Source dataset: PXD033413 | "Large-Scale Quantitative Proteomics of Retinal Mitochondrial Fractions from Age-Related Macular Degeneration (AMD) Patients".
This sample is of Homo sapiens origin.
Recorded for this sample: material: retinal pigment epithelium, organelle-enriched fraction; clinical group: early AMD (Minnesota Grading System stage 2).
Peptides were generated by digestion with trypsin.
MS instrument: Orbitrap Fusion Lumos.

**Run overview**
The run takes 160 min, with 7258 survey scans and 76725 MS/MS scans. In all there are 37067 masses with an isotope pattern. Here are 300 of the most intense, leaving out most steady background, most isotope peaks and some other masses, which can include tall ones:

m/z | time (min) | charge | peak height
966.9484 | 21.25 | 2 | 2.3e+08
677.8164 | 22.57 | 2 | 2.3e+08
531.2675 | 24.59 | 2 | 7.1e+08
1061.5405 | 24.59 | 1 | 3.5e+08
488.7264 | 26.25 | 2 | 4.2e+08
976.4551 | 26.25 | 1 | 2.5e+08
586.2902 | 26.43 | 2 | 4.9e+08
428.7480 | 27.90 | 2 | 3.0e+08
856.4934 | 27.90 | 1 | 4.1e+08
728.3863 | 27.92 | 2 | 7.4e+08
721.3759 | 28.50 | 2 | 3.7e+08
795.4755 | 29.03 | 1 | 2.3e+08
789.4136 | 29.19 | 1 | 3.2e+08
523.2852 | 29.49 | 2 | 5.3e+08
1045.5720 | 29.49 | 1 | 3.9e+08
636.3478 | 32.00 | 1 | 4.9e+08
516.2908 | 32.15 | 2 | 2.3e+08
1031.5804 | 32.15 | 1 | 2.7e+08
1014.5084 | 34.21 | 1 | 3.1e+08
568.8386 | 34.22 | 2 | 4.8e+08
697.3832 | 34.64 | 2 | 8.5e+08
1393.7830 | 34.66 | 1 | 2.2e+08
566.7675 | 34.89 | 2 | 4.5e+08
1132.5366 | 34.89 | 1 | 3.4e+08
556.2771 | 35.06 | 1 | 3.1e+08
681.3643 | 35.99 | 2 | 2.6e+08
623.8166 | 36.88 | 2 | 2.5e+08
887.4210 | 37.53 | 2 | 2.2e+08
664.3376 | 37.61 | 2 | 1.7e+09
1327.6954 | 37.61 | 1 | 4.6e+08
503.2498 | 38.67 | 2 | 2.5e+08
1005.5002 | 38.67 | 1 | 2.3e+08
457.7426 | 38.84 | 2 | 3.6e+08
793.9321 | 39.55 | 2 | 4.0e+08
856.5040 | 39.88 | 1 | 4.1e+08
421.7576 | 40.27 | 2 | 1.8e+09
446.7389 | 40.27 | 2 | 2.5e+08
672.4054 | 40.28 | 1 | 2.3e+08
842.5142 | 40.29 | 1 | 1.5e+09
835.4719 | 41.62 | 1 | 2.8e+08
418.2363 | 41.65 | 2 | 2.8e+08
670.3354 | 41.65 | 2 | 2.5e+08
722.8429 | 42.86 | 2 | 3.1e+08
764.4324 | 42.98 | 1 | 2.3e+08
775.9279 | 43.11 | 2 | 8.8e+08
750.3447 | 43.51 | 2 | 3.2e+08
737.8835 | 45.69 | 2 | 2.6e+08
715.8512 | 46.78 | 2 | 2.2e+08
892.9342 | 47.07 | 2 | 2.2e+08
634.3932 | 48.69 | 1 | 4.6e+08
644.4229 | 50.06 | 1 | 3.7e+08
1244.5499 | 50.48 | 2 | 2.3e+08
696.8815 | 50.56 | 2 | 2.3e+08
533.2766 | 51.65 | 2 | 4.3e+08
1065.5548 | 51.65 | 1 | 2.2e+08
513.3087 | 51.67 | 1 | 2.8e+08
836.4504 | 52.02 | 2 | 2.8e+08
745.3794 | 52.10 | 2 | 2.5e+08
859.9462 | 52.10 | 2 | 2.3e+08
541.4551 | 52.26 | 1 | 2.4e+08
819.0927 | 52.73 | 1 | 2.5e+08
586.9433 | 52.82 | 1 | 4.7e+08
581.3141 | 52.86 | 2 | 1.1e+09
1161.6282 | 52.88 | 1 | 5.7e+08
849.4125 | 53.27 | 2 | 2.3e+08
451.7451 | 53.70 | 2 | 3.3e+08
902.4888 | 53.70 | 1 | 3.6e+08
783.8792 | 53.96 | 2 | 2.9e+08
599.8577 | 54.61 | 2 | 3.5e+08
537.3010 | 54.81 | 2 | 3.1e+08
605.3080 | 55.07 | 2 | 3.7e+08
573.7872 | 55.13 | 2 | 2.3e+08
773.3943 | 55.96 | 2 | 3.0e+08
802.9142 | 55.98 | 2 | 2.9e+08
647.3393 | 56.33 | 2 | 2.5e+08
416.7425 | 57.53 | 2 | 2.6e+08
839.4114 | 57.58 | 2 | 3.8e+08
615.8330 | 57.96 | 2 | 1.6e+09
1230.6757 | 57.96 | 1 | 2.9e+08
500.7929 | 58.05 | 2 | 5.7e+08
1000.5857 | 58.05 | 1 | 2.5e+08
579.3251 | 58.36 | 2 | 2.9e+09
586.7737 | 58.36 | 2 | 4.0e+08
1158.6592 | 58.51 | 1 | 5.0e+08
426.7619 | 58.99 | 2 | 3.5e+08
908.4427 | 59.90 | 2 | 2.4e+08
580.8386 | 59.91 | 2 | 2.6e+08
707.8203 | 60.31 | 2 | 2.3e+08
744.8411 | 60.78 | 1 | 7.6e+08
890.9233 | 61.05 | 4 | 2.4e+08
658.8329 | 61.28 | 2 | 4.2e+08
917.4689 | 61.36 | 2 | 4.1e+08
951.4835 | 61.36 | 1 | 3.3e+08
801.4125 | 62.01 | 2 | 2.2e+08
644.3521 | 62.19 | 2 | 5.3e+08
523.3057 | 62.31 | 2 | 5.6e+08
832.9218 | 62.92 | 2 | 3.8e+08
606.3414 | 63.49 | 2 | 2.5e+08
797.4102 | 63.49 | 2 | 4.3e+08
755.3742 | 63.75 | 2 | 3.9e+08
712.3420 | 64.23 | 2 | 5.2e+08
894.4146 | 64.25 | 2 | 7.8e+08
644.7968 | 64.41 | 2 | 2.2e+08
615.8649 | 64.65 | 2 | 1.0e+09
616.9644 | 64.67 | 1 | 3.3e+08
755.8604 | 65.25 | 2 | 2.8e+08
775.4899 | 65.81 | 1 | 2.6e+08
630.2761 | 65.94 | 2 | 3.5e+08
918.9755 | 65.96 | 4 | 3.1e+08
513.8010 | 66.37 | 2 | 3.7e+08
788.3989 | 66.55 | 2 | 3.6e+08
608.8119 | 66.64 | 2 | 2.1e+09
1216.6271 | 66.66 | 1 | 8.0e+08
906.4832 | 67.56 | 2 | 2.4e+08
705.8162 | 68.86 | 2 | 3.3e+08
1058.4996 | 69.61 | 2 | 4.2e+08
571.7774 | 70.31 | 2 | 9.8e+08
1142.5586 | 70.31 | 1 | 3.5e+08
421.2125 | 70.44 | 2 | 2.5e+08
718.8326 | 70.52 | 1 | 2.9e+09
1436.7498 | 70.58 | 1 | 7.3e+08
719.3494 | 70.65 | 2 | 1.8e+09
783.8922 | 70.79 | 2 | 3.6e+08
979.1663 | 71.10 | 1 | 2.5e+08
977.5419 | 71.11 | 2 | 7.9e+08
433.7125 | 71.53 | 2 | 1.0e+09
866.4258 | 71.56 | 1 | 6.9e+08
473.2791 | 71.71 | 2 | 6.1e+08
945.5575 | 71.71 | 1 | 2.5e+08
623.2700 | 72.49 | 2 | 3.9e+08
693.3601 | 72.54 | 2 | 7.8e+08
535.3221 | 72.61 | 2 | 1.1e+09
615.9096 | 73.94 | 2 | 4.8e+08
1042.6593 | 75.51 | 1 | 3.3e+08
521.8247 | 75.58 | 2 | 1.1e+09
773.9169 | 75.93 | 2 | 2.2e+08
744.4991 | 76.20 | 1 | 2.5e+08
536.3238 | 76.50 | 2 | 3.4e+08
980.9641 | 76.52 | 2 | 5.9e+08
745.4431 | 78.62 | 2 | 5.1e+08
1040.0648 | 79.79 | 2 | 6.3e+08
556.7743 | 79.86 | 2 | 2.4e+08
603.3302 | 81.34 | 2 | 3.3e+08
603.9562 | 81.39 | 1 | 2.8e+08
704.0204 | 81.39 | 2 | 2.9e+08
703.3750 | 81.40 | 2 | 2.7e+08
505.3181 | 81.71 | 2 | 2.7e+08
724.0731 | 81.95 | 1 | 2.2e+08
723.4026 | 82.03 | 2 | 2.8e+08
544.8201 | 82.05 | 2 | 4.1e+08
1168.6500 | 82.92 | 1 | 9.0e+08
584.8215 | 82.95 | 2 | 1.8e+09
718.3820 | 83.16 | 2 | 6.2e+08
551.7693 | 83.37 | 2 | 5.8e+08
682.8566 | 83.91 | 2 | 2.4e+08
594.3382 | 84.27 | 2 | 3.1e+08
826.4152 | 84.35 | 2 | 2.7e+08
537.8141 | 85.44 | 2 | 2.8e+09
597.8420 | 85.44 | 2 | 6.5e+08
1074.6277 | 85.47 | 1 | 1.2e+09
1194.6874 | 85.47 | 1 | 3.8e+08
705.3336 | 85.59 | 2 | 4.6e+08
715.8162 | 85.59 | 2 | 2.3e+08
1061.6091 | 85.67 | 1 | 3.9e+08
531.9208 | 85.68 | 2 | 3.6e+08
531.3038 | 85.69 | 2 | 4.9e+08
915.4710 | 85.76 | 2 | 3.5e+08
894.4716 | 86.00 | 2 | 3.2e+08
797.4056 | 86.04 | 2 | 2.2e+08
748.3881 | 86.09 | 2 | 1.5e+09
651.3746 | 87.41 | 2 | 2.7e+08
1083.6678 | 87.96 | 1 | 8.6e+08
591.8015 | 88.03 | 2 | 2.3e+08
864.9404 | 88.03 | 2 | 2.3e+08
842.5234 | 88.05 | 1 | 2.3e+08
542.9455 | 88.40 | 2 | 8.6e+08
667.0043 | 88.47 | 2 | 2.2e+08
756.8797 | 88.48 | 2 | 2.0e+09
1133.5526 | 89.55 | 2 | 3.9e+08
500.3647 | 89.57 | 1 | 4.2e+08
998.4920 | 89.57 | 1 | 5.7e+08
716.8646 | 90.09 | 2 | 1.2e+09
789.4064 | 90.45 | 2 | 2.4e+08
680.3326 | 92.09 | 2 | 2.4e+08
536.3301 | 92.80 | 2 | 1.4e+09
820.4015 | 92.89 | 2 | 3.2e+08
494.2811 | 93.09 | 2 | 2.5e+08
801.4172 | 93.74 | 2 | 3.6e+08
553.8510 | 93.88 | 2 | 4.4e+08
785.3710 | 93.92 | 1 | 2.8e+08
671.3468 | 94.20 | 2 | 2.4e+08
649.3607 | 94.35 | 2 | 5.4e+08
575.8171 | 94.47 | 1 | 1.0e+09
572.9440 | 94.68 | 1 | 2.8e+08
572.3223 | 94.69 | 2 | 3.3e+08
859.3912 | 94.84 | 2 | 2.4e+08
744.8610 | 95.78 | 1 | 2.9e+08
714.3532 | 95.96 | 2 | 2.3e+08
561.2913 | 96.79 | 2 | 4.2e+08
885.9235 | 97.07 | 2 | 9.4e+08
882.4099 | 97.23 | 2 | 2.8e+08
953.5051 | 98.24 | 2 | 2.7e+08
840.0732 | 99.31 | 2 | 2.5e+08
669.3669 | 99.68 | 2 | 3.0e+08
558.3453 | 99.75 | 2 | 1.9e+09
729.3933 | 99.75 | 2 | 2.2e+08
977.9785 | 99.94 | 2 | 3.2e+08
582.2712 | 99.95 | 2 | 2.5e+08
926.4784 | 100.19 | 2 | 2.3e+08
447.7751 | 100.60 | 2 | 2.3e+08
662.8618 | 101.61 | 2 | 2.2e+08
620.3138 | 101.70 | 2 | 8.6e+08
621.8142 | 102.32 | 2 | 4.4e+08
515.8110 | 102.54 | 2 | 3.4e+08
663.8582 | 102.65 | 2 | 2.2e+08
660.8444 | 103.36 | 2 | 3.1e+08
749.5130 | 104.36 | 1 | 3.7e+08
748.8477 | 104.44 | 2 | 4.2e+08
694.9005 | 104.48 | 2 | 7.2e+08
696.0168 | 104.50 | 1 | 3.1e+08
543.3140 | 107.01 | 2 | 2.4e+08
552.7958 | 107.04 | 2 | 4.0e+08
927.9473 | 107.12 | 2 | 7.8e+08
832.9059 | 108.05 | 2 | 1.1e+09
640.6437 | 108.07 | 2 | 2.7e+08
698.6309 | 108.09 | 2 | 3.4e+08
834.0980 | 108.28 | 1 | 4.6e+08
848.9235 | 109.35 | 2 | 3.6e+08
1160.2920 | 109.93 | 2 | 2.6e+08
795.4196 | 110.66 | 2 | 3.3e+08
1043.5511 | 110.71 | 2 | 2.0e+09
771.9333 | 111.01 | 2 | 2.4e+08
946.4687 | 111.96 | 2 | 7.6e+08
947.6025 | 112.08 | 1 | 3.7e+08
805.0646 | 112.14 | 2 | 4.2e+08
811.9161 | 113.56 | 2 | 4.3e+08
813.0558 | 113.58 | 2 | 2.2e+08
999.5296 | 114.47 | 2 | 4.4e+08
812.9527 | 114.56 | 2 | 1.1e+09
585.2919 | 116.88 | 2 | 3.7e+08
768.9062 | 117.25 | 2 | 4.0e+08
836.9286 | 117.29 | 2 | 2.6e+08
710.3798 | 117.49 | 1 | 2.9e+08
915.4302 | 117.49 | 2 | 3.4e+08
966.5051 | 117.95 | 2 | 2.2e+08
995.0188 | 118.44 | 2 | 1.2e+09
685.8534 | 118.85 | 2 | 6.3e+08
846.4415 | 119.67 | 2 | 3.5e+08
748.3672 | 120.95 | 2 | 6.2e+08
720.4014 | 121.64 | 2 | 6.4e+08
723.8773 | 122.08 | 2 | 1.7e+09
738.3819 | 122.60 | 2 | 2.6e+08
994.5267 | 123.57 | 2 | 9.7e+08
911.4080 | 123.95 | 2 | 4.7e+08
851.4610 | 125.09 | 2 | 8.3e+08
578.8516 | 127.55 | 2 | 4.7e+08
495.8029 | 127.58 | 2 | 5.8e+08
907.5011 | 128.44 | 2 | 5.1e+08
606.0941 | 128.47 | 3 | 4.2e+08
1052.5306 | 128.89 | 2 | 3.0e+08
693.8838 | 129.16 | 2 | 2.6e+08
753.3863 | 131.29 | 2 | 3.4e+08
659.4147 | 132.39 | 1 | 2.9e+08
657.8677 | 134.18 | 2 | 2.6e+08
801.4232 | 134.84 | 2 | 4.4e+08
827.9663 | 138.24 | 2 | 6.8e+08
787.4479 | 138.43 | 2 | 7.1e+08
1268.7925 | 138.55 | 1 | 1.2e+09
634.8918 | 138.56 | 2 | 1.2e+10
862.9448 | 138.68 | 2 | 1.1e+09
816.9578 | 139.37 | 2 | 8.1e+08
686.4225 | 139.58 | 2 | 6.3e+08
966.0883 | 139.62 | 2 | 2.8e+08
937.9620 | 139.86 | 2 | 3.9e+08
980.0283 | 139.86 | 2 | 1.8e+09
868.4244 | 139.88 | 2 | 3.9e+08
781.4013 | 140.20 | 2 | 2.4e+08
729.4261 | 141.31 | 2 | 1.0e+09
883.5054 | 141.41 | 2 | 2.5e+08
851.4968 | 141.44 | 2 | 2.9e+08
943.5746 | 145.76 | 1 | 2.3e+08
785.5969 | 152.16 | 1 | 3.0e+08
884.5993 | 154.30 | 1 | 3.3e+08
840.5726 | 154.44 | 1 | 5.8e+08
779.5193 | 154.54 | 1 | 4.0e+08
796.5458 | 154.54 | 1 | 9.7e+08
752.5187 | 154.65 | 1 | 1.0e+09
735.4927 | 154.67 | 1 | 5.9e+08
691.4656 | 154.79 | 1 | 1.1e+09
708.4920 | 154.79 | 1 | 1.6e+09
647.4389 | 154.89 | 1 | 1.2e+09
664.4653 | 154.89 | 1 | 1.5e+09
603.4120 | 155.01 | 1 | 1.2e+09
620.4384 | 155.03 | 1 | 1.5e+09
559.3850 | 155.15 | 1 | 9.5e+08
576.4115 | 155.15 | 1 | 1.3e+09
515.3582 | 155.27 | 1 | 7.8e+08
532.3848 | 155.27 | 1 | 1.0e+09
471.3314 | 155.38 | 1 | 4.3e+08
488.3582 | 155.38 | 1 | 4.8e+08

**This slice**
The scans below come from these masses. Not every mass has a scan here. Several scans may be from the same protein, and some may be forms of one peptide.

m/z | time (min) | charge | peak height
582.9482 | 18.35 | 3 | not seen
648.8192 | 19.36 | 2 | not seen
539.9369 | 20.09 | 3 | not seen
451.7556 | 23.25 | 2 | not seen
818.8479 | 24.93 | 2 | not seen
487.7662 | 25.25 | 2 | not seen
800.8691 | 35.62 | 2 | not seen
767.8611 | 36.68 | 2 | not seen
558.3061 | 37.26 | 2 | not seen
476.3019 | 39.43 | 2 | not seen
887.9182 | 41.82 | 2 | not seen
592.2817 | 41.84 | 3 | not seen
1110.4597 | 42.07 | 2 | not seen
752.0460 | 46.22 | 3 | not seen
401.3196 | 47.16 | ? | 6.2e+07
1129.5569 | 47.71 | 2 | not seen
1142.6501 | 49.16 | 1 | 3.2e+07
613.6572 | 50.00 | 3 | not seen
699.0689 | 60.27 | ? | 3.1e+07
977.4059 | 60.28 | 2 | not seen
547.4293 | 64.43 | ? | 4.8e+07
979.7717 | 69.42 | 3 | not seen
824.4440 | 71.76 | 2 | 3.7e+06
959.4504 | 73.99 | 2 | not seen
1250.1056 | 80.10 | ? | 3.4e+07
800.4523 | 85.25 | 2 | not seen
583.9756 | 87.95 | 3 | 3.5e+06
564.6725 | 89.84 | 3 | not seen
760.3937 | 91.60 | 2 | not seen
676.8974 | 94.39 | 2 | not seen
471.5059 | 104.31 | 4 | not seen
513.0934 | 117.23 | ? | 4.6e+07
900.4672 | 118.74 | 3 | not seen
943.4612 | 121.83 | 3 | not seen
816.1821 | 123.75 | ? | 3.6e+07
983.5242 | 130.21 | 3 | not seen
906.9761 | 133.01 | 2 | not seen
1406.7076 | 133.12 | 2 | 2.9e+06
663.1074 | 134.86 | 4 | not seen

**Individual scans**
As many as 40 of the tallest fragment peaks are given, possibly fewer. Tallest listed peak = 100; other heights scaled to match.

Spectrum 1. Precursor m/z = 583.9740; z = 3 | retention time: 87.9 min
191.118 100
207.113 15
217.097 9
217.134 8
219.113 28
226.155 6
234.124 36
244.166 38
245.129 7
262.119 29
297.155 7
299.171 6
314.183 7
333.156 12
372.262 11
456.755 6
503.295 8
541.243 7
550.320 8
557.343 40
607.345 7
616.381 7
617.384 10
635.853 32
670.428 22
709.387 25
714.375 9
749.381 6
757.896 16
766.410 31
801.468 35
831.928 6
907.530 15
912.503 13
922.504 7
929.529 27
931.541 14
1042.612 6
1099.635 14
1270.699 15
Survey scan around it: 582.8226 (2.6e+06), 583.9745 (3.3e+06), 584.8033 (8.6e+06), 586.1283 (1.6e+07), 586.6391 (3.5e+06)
Ion assignments:
- 244.166: y2
- 372.262: y3
- 557.343: y5
- 670.428: y6
- 801.468: y7
- 929.529: y8
- 1042.612: y9
- 1099.635: y10
- 550.320: y10++
- 607.345: y11++
- 1270.699: y12
- 635.853: y12++
- 709.387: y13++
- 766.410: y14++
- 219.113: b2
- 333.156: b3
- 226.155: y2-H2O
- 912.503: y8-NH3
- 456.755: y8-NH3++
- 757.896: y14-NH3++
- 191.118: a2
- 234.124: internal FN-CO
- 262.119: internal FN
- 299.171: internal GLQ
- 314.183: internal GQK
Best match: AFNFGNGLQMLGQKPK [99%]

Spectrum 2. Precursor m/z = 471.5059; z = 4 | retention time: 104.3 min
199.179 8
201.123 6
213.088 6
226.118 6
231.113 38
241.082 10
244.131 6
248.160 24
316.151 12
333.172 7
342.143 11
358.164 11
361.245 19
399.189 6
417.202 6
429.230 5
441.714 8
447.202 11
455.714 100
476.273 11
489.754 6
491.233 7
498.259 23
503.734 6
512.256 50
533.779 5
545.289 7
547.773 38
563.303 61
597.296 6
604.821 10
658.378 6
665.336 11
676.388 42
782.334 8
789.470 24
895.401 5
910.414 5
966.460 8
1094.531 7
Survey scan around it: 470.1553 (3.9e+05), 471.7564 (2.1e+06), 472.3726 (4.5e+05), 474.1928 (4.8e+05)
Ion assignments:
- 248.160: y2
- 361.245: y3
- 476.273: y4
- 563.303: y5
- 676.388: y6
- 789.470: y7
- 244.131: b2
- 665.336: b7
- 333.172: b7++
- 910.414: b9
- 455.714: b9++
- 512.256: b10++
- 1094.531: b11
- 547.773: b11++
- 545.289: y5-H2O
- 658.378: y6-H2O
- 226.118: b2-H2O
- 447.202: b9-NH3++
- 201.123: internal LS
- 316.151: internal LSD
Best match: KN[+0.9840]GGLGHMNIALLSDLTK [95%]

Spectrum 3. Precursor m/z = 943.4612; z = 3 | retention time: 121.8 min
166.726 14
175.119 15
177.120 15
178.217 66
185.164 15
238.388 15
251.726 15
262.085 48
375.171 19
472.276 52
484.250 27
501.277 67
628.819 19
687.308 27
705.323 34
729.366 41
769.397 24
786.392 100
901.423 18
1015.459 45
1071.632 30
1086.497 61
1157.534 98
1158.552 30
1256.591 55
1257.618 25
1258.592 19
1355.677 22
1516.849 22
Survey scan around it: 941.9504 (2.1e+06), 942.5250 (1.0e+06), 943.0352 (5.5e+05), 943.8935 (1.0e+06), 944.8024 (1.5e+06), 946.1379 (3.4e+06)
Ion assignments:
- 175.119: y1
- 501.277: y4
- 729.366: y6
- 786.392: y7
- 901.423: y8
- 1015.459: y9
- 1086.497: y10
- 1157.534: y11
- 1256.591: y12
- 1355.677: y13
- 262.085: b2
- 375.171: b3
- 705.323: b7
- 484.250: y4-NH3
- 687.308: b7-H2O
Best match: NM[+15.9949]ITGTAPLDGC[+57.0215]ILVVAANDGPMPQTR [99%]

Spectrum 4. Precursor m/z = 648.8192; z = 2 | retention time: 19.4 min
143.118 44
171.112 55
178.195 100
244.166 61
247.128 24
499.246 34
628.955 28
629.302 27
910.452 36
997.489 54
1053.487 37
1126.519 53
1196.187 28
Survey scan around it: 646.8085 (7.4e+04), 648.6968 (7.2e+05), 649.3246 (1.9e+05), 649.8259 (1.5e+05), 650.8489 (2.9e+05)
Ion assignments:
- 244.166: y2
- 910.452: y7
- 997.489: y8
- 499.246: y8++
- 1126.519: y9
- 171.112: b2
- 1053.487: b9
- 143.118: a2
Best match: VAESTYQHHPK [90%]

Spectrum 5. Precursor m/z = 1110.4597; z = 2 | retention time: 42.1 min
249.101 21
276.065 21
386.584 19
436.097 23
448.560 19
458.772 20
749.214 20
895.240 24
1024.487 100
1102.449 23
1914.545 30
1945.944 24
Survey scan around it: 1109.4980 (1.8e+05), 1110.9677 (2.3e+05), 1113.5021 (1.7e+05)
Ion assignments:
- 1024.487: y8
- 276.065: b2
- 436.097: b3
Best match: C[+57.0215]DC[+57.0215]PSGDFEKPYC[+57.0215]QVTTR [60%] or another sequence or form [40%]

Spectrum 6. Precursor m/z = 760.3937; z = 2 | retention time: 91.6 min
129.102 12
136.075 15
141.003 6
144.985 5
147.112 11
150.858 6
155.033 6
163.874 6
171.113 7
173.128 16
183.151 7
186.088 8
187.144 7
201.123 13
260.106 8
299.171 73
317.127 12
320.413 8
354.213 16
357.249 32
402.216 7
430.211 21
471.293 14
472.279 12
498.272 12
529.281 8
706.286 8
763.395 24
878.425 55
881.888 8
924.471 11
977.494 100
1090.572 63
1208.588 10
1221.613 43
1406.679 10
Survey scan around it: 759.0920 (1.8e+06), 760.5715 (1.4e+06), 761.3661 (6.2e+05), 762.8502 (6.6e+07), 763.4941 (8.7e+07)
Ion assignments:
- 147.112: y1
- 357.249: y3
- 471.293: y4
- 763.395: y6
- 878.425: y7
- 977.494: y8
- 1090.572: y9
- 1221.613: y10
- 1406.679: y12
- 171.113: b2
- 299.171: b3
- 430.211: b4
- 129.102: y1-H2O
- 402.216: a4
- 186.088: internal GQ
- 260.106: internal QM
- 317.127: internal GQM
- 136.075: Imm-Y
Best match: LGQMIVDYENPLK [99%]

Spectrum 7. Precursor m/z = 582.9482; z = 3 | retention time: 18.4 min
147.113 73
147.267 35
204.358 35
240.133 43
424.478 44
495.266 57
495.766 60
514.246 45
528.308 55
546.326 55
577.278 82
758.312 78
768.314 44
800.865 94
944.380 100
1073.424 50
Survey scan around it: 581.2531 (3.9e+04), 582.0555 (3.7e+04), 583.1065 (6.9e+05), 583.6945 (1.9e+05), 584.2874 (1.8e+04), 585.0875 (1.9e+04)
Ion assignments:
- 147.113: y1
- 546.326: y5
- 495.266: y9++
- 514.246: b4
- 758.312: b6
- 944.380: b8
- 1073.424: b9
- 800.865: b14++
- 528.308: y5-H2O
- 577.278: precursor-NH3+++
- 495.766: y9++ 13C
Best match: RPMEEDGEEKSPSKK [90%]

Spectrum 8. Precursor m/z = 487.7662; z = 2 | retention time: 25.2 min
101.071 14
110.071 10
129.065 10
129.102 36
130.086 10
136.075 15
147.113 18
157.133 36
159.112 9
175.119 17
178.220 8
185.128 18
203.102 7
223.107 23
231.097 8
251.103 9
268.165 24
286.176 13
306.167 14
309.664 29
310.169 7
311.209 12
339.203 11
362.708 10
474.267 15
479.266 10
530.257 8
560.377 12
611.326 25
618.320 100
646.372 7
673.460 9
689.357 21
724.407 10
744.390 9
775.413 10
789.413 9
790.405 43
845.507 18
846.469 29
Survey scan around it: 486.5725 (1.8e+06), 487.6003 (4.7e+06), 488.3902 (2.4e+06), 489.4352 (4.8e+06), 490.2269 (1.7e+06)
Ion assignments:
- 175.119: y1
- 618.320: y6
- 309.664: y6++
- 689.357: y7
- 790.405: y8
- 185.128: b2
- 286.176: b3
- 268.165: b3-H2O
- 339.203: b4-H2O
- 157.133: a2
Best match: ALTAPSTSAR [90%]

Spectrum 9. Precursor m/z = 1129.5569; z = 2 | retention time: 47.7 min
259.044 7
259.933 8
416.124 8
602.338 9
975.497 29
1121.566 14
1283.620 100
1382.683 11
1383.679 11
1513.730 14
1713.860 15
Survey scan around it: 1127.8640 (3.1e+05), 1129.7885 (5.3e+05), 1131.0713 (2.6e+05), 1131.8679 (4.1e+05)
Ion assignments:
- 1283.620: y12
- 1382.683: y13
- 1513.730: y14
- 1713.860: y16
- 975.497: b9
- 1383.679: y13 13C
Best match: KNSSQSLMVPQSGSPEPESIR [60%] or another sequence or form [40%]

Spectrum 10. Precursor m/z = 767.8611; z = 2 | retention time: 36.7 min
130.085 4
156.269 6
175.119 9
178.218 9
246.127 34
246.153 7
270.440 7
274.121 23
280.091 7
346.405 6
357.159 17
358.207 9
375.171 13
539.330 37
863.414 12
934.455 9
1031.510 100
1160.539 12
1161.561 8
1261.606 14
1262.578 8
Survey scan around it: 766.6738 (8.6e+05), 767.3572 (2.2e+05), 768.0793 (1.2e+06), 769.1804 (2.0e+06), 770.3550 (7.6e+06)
Ion assignments:
- 175.119: y1
- 863.414: y9
- 934.455: y10
- 1031.510: y11
- 1160.539: y12
- 1261.606: y13
- 274.121: b2
- 375.171: b3
- 358.207: y3-NH3
- 357.159: b3-H2O
- 246.127: a2
Best match: C[+57.0215]LTEPASGSDAASIR [90%]

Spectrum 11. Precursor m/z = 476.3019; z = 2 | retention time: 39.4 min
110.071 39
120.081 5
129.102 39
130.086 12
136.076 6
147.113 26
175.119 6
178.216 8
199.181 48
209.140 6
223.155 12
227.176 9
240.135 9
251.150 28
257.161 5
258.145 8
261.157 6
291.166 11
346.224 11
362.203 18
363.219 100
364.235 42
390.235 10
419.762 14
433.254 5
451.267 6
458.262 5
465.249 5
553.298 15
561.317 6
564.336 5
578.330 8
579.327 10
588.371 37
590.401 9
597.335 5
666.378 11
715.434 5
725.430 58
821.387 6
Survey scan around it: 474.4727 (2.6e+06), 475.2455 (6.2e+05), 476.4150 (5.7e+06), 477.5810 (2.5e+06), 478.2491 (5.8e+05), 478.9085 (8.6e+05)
Ion assignments:
- 147.113: y1
- 362.203: y3
- 588.371: y5
- 725.430: y6
- 363.219: y6++
- 419.762: y7++
- 227.176: b2
- 364.235: b3
- 590.401: b5
- 129.102: y1-H2O
- 130.086: y1-NH3
- 257.161: y2-H2O
- 258.145: y2-NH3
- 458.262: y4-NH3
- 346.224: b3-H2O
- 199.181: a2
- 223.155: internal IH-CO
- 251.150: internal IH
- 451.267: internal HLLS
- 110.071: Imm-H
Best match: LIHLLSQK [99%]

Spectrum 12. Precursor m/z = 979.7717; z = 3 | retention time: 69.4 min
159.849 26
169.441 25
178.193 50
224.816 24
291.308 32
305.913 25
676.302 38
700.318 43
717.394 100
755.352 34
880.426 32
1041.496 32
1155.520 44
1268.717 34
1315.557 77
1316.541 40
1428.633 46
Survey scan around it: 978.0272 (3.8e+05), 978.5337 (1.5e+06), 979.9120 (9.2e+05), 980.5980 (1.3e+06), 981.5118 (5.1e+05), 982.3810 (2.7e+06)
Ion assignments:
- 717.394: y7
- 1155.520: y10
- 1315.557: y11
- 1428.633: y12
- 700.318: b5
- 755.352: b13++
Best match: ENHYRPPGSPTC[+57.0215]LLC[+57.0215]DC[+57.0215]YPTGSLSR [60%] or another sequence or form [40%]

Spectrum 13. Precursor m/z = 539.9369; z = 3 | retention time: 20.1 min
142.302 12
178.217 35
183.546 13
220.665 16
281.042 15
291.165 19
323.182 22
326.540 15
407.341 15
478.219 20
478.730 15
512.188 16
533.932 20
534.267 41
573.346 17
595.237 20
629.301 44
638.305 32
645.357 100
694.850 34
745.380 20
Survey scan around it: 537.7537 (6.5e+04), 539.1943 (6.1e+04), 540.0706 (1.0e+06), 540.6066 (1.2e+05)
Ion assignments:
- 291.165: y3
- 645.357: y6
- 323.182: y6++
- 638.305: y11++
- 694.850: y12++
- 745.380: y13++
- 629.301: y11-H2O++
- 478.219: b8-H2O++
- 533.932: precursor-H2O+++
- 534.267: precursor-NH3+++
Best match: QTIEEDKEPEKSGK [90%]

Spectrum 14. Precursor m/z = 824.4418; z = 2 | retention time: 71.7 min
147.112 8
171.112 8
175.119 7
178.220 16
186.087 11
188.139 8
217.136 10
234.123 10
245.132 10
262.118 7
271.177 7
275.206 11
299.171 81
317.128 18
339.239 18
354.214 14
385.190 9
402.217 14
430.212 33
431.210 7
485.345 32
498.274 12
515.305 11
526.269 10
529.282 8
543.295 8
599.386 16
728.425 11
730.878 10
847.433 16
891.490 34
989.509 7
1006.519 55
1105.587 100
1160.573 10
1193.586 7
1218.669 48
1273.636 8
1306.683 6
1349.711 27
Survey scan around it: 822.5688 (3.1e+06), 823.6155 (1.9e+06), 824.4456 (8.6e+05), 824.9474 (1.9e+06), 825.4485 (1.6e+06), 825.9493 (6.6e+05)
Against scan 6, the neutral mass is about 128.10 Da heavier. Recurring here: scan 6's b2, b3, b4 and y1. Shifted by that mass: scan 6's y3 to 485.345 (y4 here), y4 to 599.386 (y5 here), y6 to 891.490 (y7 here), y7 to 1006.519 (y8 here), y8 to 1105.587 (y9 here).
Ion assignments:
- 147.112: y1
- 275.206: y2
- 485.345: y4
- 599.386: y5
- 728.425: y6
- 891.490: y7
- 1006.519: y8
- 1105.587: y9
- 1218.669: y10
- 1349.711: y11
- 171.112: b2
- 299.171: b3
- 430.212: b4
- 543.295: b5
- 730.878: y12-NH3++
- 526.269: b5-NH3
- 271.177: a3
- 402.217: a4
- 186.087: internal GQ
- 217.136: internal MI-CO
- 245.132: internal MI
- 317.128: internal GQM
- 339.239: internal PLK
Best match: LGQMIVDYENPLKK [99%]

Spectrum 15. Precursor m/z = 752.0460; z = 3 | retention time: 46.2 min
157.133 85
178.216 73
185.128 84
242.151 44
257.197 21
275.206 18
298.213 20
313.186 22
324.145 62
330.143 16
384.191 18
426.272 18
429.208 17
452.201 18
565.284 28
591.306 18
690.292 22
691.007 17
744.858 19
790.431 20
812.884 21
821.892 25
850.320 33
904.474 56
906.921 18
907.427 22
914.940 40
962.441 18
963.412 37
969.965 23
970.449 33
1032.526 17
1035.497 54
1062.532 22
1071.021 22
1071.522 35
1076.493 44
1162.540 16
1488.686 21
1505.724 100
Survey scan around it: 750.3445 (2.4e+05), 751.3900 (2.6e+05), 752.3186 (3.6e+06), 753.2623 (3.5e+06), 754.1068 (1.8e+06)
Ion assignments:
- 275.206: y2
- 790.431: y6
- 904.474: y7
- 1032.526: y8
- 1505.724: y12
- 821.892: y13++
- 914.940: y14++
- 1035.497: y16++
- 1071.021: y17++
- 185.128: b2
- 298.213: b3
- 426.272: b4
- 257.197: y2-H2O
- 1488.686: y12-NH3
- 744.858: y12-NH3++
- 812.884: y13-H2O++
- 969.965: y15-H2O++
- 970.449: y15-NH3++
- 157.133: a2
- 242.151: internal LQ
- 313.186: internal ALQ
- 324.145: internal WH
- 452.201: internal QWH
- 565.284: internal LQWH
- 1071.522: y17++ 13C
Best match: LALQWHPDNFQNEEEKKK [99%]

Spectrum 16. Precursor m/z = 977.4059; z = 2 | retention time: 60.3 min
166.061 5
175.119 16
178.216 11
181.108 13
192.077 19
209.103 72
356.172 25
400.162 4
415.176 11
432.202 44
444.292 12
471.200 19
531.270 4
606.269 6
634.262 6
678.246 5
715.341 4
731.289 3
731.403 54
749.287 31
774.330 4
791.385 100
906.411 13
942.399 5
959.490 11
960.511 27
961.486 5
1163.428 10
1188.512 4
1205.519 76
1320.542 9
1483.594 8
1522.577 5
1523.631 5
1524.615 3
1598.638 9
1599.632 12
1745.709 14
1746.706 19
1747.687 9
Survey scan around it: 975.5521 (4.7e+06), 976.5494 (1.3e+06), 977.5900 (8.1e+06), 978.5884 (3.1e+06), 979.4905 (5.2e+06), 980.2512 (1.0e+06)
Ion assignments:
- 175.119: y1
- 432.202: y3
- 531.270: y4
- 791.385: y6
- 906.411: y7
- 1205.519: y10
- 1320.542: y11
- 1598.638: y13
- 1745.709: y14
- 209.103: b2
- 356.172: b3
- 471.200: b4
- 634.262: b5
- 749.287: b6
- 1163.428: b10
- 415.176: y3-NH3
- 181.108: a2
- 606.269: a5
- 400.162: internal HFD
- 1599.632: y13 13C
- 1746.706: y14 13C
Best match: AHFDYDPSDDPYVPC[+57.0215]R [99%]

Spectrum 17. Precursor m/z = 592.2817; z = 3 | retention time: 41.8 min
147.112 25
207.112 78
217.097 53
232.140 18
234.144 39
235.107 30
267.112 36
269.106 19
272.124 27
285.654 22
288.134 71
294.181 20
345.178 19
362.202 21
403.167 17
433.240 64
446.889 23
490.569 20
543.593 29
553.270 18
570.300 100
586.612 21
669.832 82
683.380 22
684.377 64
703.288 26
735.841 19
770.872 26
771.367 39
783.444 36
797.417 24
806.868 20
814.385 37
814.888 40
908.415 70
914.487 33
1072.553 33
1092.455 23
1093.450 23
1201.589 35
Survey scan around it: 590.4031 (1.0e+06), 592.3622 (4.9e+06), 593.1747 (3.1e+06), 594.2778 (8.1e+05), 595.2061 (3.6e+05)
Ion assignments:
- 147.112: y1
- 234.144: y2
- 362.202: y3
- 433.240: y4
- 570.300: y5
- 285.654: y5++
- 683.380: y6
- 797.417: y7
- 1072.553: y9
- 1201.589: y10
- 669.832: y11++
- 490.569: y12+++
- 770.872: y13++
- 814.385: y14++
- 235.107: b2
- 703.288: b6
- 1092.455: b9
- 345.178: y3-NH3
- 553.270: y5-NH3
- 217.097: b2-H2O
- 288.134: b3-H2O
- 207.112: a2
- 586.612: precursor-NH3+++
- 269.106: internal MH
- 814.888: y14++ 13C
- 1093.450: b9 13C
Best match: FSAMHEFQNLHAQSK [99%]

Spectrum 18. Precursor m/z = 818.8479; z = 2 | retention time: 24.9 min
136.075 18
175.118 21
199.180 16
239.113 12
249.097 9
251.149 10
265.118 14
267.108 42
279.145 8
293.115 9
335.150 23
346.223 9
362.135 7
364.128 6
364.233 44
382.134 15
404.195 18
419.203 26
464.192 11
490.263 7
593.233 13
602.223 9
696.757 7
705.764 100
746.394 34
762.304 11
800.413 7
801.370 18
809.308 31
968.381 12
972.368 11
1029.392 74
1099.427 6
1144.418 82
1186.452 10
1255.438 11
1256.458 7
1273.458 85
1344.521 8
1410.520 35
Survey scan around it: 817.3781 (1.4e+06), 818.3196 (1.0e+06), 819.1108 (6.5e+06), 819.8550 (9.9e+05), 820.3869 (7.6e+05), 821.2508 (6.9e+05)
Ion assignments:
- 175.118: y1
- 335.150: y2
- 464.192: y3
- 593.233: y4
- 809.308: y6
- 972.368: y7
- 1029.392: y8
- 1144.418: y9
- 1273.458: y10
- 1410.520: y11
- 705.764: y11++
- 762.304: y12++
- 364.233: b3
- 1255.438: y10-H2O
- 696.757: y11-H2O++
- 346.223: b3-H2O
- 199.180: a2
- 239.113: internal HE-CO
- 249.097: internal HE-H2O
- 251.149: internal IH
- 267.108: internal HE
- 382.134: internal HED
- 136.075: Imm-Y
Best match: IIHEDGYSEEEC[+57.0215]R [99%]

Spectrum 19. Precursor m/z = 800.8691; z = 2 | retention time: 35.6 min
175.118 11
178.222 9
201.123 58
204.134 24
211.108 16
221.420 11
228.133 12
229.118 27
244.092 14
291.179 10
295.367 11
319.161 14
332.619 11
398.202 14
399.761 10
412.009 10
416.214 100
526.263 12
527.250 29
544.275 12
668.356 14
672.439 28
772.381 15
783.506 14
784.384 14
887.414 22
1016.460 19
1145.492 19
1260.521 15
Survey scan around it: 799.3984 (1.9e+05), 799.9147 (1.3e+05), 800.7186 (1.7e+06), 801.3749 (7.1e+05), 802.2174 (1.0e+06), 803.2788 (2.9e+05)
Ion assignments:
- 204.134: y2
- 319.161: y3
- 416.214: y4
- 544.275: y5
- 772.381: y7
- 887.414: y8
- 1016.460: y9
- 1145.492: y10
- 229.118: b2
- 398.202: y4-H2O
- 527.250: y5-NH3
- 211.108: b2-H2O
- 201.123: a2
- 228.133: internal LN
- 244.092: internal NE
Best match: EVLNEEDEVQPN[+0.9840]GK [99%]

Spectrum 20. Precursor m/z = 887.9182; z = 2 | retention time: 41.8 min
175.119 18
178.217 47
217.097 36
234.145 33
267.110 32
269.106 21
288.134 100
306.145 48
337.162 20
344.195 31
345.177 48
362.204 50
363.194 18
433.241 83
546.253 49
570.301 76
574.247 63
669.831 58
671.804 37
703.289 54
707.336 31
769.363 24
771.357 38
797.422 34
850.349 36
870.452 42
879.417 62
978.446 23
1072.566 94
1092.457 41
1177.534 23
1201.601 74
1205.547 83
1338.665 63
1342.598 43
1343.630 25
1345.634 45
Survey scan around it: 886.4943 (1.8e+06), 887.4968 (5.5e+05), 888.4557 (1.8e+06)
Same neutral mass as scan 17, at another charge and at about the same time. Shared peaks include scan 17's y2, y3, y4, y5, y7, y9, y10 and y11++.
Ion assignments:
- 234.145: y2
- 362.204: y3
- 433.241: y4
- 570.301: y5
- 797.422: y7
- 1072.566: y9
- 1201.601: y10
- 1338.665: y11
- 669.831: y11++
- 306.145: b3
- 574.247: b5
- 703.289: b6
- 850.349: b7
- 1092.457: b9
- 1205.547: b10
- 1342.598: b11
- 671.804: b11++
- 771.357: b13++
- 344.195: y3-H2O
- 345.177: y3-NH3
- 217.097: b2-H2O
- 288.134: b3-H2O
- 546.253: a5
- 879.417: precursor-NH3++
- 267.110: internal HE
- 269.106: internal MH
- 337.162: internal HAQ
Best match: FSAMHEFQNLHAQSK [99%]

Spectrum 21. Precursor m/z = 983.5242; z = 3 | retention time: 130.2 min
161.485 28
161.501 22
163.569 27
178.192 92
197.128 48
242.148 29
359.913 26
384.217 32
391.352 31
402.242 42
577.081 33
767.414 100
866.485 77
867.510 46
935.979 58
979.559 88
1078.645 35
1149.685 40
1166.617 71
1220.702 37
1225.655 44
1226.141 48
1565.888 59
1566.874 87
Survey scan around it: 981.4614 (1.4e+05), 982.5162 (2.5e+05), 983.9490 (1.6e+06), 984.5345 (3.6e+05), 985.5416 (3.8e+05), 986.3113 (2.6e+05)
Ion assignments:
- 402.242: y3
- 767.414: y6
- 384.217: y6++
- 866.485: y7
- 979.559: y8
- 1078.645: y9
- 1149.685: y10
- 1220.702: y11
- 1565.888: y14
- 1225.655: y22++
- 935.979: b17++
Best match: ELQKPDSFHSLTPTFAAVLVHIDNLR [90%]

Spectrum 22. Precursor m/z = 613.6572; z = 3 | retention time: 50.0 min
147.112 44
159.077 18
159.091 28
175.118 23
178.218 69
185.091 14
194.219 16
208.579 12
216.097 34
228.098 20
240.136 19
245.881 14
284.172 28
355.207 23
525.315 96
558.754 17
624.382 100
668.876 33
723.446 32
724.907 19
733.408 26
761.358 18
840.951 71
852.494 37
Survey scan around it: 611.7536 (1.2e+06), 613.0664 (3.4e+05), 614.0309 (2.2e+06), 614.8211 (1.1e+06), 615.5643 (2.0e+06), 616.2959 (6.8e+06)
Ion assignments:
- 147.112: y1
- 284.172: y2
- 355.207: y3
- 525.315: y5
- 624.382: y6
- 723.446: y7
- 852.494: y8
- 668.876: y12++
- 733.408: y13++
- 840.951: y15++
- 159.077: b2
- 558.754: b10++
- 228.098: b3-H2O
- 216.097: internal SQ
Best match: GTSQENIEKEVVGIAHK [99%]

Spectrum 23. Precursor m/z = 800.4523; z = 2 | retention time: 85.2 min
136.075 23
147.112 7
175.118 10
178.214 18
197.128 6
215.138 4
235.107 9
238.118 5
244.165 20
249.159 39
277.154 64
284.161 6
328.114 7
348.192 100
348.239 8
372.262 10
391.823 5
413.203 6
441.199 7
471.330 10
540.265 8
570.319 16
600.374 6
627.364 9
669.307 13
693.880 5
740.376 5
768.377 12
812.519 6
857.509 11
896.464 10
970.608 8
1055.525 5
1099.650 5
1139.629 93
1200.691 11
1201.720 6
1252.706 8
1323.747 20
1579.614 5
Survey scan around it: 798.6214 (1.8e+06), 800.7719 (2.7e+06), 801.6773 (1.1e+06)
Ion assignments:
- 147.112: y1
- 244.165: y2
- 372.262: y3
- 471.330: y4
- 600.374: y5
- 812.519: y7
- 1139.629: y10
- 570.319: y10++
- 1252.706: y11
- 1323.747: y12
- 277.154: b2
- 348.192: b3
- 249.159: a2
- 235.107: internal YA
- 328.114: internal PDD
- 441.199: internal LPDD
- 540.265: internal PDDLV
- 669.307: internal PDDLVE
- 136.075: Imm-Y
Best match: IYALPDDLVEVKPK [99%]

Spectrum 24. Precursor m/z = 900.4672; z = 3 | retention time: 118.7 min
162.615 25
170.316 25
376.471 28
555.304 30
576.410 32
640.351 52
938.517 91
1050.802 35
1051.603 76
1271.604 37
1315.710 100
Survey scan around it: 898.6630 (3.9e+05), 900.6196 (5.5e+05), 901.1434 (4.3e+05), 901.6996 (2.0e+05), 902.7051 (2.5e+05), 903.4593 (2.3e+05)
Ion assignments:
- 640.351: y5
- 938.517: y8
- 1051.603: y9
- 1315.710: y11
- 1271.604: b12
Best match: KPDVNWGSSTQALTYLNALQHSIR [60%] or another sequence or form [40%]

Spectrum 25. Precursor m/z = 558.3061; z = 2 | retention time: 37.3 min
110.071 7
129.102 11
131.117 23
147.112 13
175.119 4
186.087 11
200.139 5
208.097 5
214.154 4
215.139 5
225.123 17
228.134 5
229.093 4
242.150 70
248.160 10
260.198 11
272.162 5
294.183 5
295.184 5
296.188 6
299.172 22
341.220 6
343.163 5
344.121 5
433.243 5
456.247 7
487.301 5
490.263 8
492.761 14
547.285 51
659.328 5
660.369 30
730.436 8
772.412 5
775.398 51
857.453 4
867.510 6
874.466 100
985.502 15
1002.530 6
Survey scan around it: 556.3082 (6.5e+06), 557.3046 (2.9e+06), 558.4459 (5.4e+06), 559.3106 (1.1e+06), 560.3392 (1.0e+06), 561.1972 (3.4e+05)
Ion assignments:
- 147.112: y1
- 248.160: y2
- 433.243: y4
- 490.263: y5
- 547.285: y6
- 660.369: y7
- 775.398: y8
- 874.466: y9
- 1002.530: y10
- 242.150: b2
- 341.220: b3
- 456.247: b4
- 129.102: y1-H2O
- 985.502: y10-NH3
- 492.761: y10-H2O++
- 225.123: b2-NH3
- 214.154: a2
- 186.087: internal GQ
- 200.139: internal QV-CO
- 228.134: internal QV
- 343.163: internal QVD
Best match: IQVDIGGGQTK [99%]

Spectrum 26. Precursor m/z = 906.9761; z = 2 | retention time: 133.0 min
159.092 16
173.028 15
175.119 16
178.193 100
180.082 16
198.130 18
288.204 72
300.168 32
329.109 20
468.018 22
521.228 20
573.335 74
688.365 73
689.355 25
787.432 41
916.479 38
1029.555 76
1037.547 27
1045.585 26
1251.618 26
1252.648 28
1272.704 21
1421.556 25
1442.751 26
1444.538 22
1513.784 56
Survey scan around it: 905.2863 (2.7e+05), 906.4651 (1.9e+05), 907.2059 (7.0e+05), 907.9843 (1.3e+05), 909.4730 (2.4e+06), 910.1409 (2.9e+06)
Ion assignments:
- 175.119: y1
- 288.204: y2
- 573.335: y5
- 688.365: y6
- 787.432: y7
- 916.479: y8
- 1029.555: y9
- 1442.751: y13
- 1513.784: y14
- 300.168: b2
- 159.092: Imm-W
Best match: LWAGDQILEVN[+0.9840]GIDLR [99%]

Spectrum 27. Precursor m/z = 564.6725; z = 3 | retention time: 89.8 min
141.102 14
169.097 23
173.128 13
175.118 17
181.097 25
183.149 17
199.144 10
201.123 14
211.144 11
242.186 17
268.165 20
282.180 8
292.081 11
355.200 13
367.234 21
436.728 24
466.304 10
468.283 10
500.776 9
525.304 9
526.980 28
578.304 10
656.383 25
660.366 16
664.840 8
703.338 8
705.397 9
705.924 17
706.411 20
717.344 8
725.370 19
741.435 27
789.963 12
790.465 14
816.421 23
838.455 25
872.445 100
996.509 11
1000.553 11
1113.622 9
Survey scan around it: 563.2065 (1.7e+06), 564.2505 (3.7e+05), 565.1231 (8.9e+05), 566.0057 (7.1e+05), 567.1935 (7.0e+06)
Ion assignments:
- 175.118: y1
- 660.366: y6
- 872.445: y8
- 436.728: y8++
- 500.776: y9++
- 1113.622: y10
- 656.383: y12++
- 705.924: y13++
- 741.435: y14++
- 789.963: y15++
- 526.980: y15+++
- 211.144: b2
- 282.180: b3
- 183.149: a2
- 141.102: internal PA-CO
- 169.097: internal PA
- 199.144: internal VV
- 242.186: internal LK
- 268.165: internal PAV
- 367.234: internal PAVV
- 466.304: internal PAVVV
- 790.465: y15++ 13C
Best match: LPAVVVLKPDGDVLTR [99%]

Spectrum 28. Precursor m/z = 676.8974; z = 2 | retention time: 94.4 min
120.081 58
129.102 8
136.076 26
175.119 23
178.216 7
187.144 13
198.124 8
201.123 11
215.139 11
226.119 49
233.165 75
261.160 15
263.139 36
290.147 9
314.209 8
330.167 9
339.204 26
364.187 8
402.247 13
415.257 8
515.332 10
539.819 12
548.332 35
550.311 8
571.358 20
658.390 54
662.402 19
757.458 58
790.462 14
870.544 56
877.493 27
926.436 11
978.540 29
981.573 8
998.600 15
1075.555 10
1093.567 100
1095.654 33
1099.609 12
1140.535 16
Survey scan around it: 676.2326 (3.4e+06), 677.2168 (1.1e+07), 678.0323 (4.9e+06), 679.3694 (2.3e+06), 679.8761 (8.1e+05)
Ion assignments:
- 175.119: y1
- 571.358: y5
- 658.390: y6
- 757.458: y7
- 870.544: y8
- 998.600: y9
- 1095.654: y10
- 548.332: y10++
- 981.573: y9-NH3
- 539.819: y10-NH3++
- 339.204: internal LPQ
Best match: GSLPQLVSPIVSR [99%]
Likely also present: FIDTSQFILNR/2 at m/z 677.36, with b2 261.160, y3 402.247, y4 515.332, y5 662.402, y6 790.462, y7 877.493, y8 978.540, y9 1093.567

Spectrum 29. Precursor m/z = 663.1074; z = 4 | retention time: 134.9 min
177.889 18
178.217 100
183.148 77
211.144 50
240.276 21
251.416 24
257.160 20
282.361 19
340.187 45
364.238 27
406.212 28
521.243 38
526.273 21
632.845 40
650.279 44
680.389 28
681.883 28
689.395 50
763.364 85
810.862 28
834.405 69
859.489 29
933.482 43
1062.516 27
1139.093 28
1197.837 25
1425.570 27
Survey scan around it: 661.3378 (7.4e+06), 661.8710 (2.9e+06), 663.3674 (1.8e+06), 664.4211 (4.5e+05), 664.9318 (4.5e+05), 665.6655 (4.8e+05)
Ion assignments:
- 406.212: y3
- 521.243: y4
- 650.279: y5
- 763.364: y6
- 834.405: y7
- 933.482: y8
- 1062.516: y9
- 689.395: b12++
- 257.160: y2-H2O
- 680.389: b12-H2O++
- 340.187: internal PIE
Best match: VNVTHKEEIILTPIEVAIEDMQK [90%]

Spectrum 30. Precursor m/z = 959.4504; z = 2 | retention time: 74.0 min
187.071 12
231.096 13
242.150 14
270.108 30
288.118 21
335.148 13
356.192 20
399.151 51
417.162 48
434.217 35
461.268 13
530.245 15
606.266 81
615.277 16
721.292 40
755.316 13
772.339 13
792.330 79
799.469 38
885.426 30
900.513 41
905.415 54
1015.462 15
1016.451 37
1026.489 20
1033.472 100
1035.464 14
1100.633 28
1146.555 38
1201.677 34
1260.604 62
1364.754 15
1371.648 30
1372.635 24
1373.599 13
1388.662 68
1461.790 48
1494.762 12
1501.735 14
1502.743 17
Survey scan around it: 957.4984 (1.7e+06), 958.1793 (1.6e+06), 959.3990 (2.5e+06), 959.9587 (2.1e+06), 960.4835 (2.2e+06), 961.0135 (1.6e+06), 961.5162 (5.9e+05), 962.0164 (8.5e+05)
Ion assignments:
- 335.148: y2
- 434.217: y3
- 606.266: y5
- 721.292: y6
- 792.330: y7
- 905.415: y8
- 1033.472: y9
- 1146.555: y10
- 1260.604: y11
- 1388.662: y12
- 1501.735: y13
- 187.071: b2
- 288.118: b3
- 417.162: b4
- 530.245: b5
- 772.339: b7
- 885.426: b8
- 1015.462: y9-H2O
- 1016.451: y9-NH3
- 270.108: b3-H2O
- 399.151: b4-H2O
- 755.316: b7-NH3
- 231.096: internal TE
- 242.150: internal IQ
- 356.192: internal IQN
- 1502.743: y13 13C
Best match: DATEIQNIQIADGDVC[+57.0215]R [99%]

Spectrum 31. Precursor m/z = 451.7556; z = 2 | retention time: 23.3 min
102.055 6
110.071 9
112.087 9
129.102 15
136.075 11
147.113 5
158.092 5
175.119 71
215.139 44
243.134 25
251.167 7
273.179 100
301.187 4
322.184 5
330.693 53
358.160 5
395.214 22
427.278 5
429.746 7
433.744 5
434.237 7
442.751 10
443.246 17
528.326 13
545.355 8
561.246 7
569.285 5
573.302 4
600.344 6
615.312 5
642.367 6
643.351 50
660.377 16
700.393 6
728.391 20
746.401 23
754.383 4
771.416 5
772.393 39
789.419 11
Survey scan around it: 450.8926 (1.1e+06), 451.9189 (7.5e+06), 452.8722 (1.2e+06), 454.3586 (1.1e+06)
Ion assignments:
- 175.119: y1
- 545.355: y4
- 273.179: y4++
- 660.377: y5
- 330.693: y5++
- 789.419: y6
- 395.214: y6++
- 243.134: b2
- 358.160: b3
- 728.391: b6
- 158.092: y1-NH3
- 427.278: y3-NH3
- 528.326: y4-NH3
- 642.367: y5-H2O
- 643.351: y5-NH3
- 771.416: y6-H2O
- 772.393: y6-NH3
- 215.139: a2
- 700.393: a6
- 442.751: precursor-H2O++
- 443.246: precursor-NH3++
- 102.055: Imm-E
- 112.087: Imm-R-NH3
Best match: LEDTIRR [85%] or IEDTLRR [5%]
The sequence fits with Ile and with Leu.

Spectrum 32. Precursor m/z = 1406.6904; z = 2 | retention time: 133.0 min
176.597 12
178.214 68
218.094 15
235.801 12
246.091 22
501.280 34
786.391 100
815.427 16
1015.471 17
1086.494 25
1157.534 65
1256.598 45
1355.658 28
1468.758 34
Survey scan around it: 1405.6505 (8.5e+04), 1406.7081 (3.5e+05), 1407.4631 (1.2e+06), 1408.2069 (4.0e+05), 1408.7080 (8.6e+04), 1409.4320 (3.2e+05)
Compared with scan 3, the neutral mass is about 16.00 Da lighter. The peaks in common include that scan's y4, y9, y10, y11, y12 and y13. Shifted by that mass: that scan's b2 to 246.091.
Ion assignments:
- 501.280: y4
- 1015.471: y9
- 1086.494: y10
- 1157.534: y11
- 1256.598: y12
- 1355.658: y13
- 1468.758: y14
- 246.091: b2
- 786.391: b8
- 218.094: a2
Best match: NMITGTAPLDGC[+57.0215]ILVVAANDGPMPQTR [90%]

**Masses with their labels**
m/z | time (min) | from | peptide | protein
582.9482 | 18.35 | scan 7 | RPMEEDGEEKSPSKK | ILF3
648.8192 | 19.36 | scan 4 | VAESTYQHHPK | PCDH18
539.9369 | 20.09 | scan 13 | QTIEEDKEPEKSGK | PALS1
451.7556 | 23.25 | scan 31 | LEDTIRR | CPT2 (or a close relative)
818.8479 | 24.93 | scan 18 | IIHEDGYSEEEC[+57.0215]R | GNAI2
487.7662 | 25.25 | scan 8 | ALTAPSTSAR | PAQR4
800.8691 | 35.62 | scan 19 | EVLNEEDEVQPN[+0.9840]GK | ACSL3
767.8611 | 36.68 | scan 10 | C[+57.0215]LTEPASGSDAASIR | ACAD9
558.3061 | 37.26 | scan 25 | IQVDIGGGQTK | HSPA5
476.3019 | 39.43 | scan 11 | LIHLLSQK | PNPLA6
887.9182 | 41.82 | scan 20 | FSAMHEFQNLHAQSK | GYS1
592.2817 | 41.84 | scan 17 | FSAMHEFQNLHAQSK | GYS1
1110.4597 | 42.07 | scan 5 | C[+57.0215]DC[+57.0215]PSGDFEKPYC[+57.0215]QVTTR (uncertain) | CELSR2, if the peptide is right
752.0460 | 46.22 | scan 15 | LALQWHPDNFQNEEEKKK | DNAJC3
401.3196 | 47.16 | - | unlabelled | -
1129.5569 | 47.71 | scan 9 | KNSSQSLMVPQSGSPEPESIR (uncertain) | MPDZ, if the peptide is right
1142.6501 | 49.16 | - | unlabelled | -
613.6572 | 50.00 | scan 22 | GTSQENIEKEVVGIAHK | PHYH
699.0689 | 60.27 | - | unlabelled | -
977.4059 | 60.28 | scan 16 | AHFDYDPSDDPYVPC[+57.0215]R | PALS1
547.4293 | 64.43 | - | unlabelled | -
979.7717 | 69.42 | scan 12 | ENHYRPPGSPTC[+57.0215]LLC[+57.0215]DC[+57.0215]YPTGSLSR (uncertain) | CELSR2, if the peptide is right
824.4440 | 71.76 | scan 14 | LGQMIVDYENPLKK | NCKAP1
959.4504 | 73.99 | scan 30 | DATEIQNIQIADGDVC[+57.0215]R | VPS26C
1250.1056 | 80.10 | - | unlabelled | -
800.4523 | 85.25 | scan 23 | IYALPDDLVEVKPK | PLS1
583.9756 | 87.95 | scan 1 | AFNFGNGLQMLGQKPK | ACSL3
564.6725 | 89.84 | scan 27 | LPAVVVLKPDGDVLTR | NXNL1
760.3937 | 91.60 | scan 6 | LGQMIVDYENPLK | NCKAP1
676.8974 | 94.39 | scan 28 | GSLPQLVSPIVSR | MPDZ
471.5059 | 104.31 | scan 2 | KN[+0.9840]GGLGHMNIALLSDLTK | PRDX3
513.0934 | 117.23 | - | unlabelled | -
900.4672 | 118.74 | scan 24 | KPDVNWGSSTQALTYLNALQHSIR (uncertain) | SLC12A2, if the peptide is right
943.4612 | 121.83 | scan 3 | NM[+15.9949]ITGTAPLDGC[+57.0215]ILVVAANDGPMPQTR | TUFM
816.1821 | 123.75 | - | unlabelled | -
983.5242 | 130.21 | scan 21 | ELQKPDSFHSLTPTFAAVLVHIDNLR | H6PD
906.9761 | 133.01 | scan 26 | LWAGDQILEVN[+0.9840]GIDLR | MPDZ
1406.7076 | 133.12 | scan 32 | NMITGTAPLDGC[+57.0215]ILVVAANDGPMPQTR | TUFM
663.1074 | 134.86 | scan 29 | VNVTHKEEIILTPIEVAIEDMQK | DOCK7

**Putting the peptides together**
- Scans 1 and 19: 2 peptides of Fatty acid CoA ligase Acsl3 (ACSL3, O95573). These scans cover residues 109-122 and 144-159 of its 720 residues.
- Scans 6 and 14: 2 peptides of Nck-associated protein 1 (NCKAP1, Q9Y2A7). These scans cover residues 178-191 of its 1128 residues.
- Scans 13 and 16: 2 peptides of Protein PALS1 (PALS1, Q8N3R9). These scans cover residues 352-367 and 421-434 of its 675 residues.
- Scans 26 and 28: 2 peptides of Multiple PDZ domain protein (MPDZ, O75970). These scans cover residues 223-235 and 1671-1686 of its 2070 residues. Scan 9 may belong here too.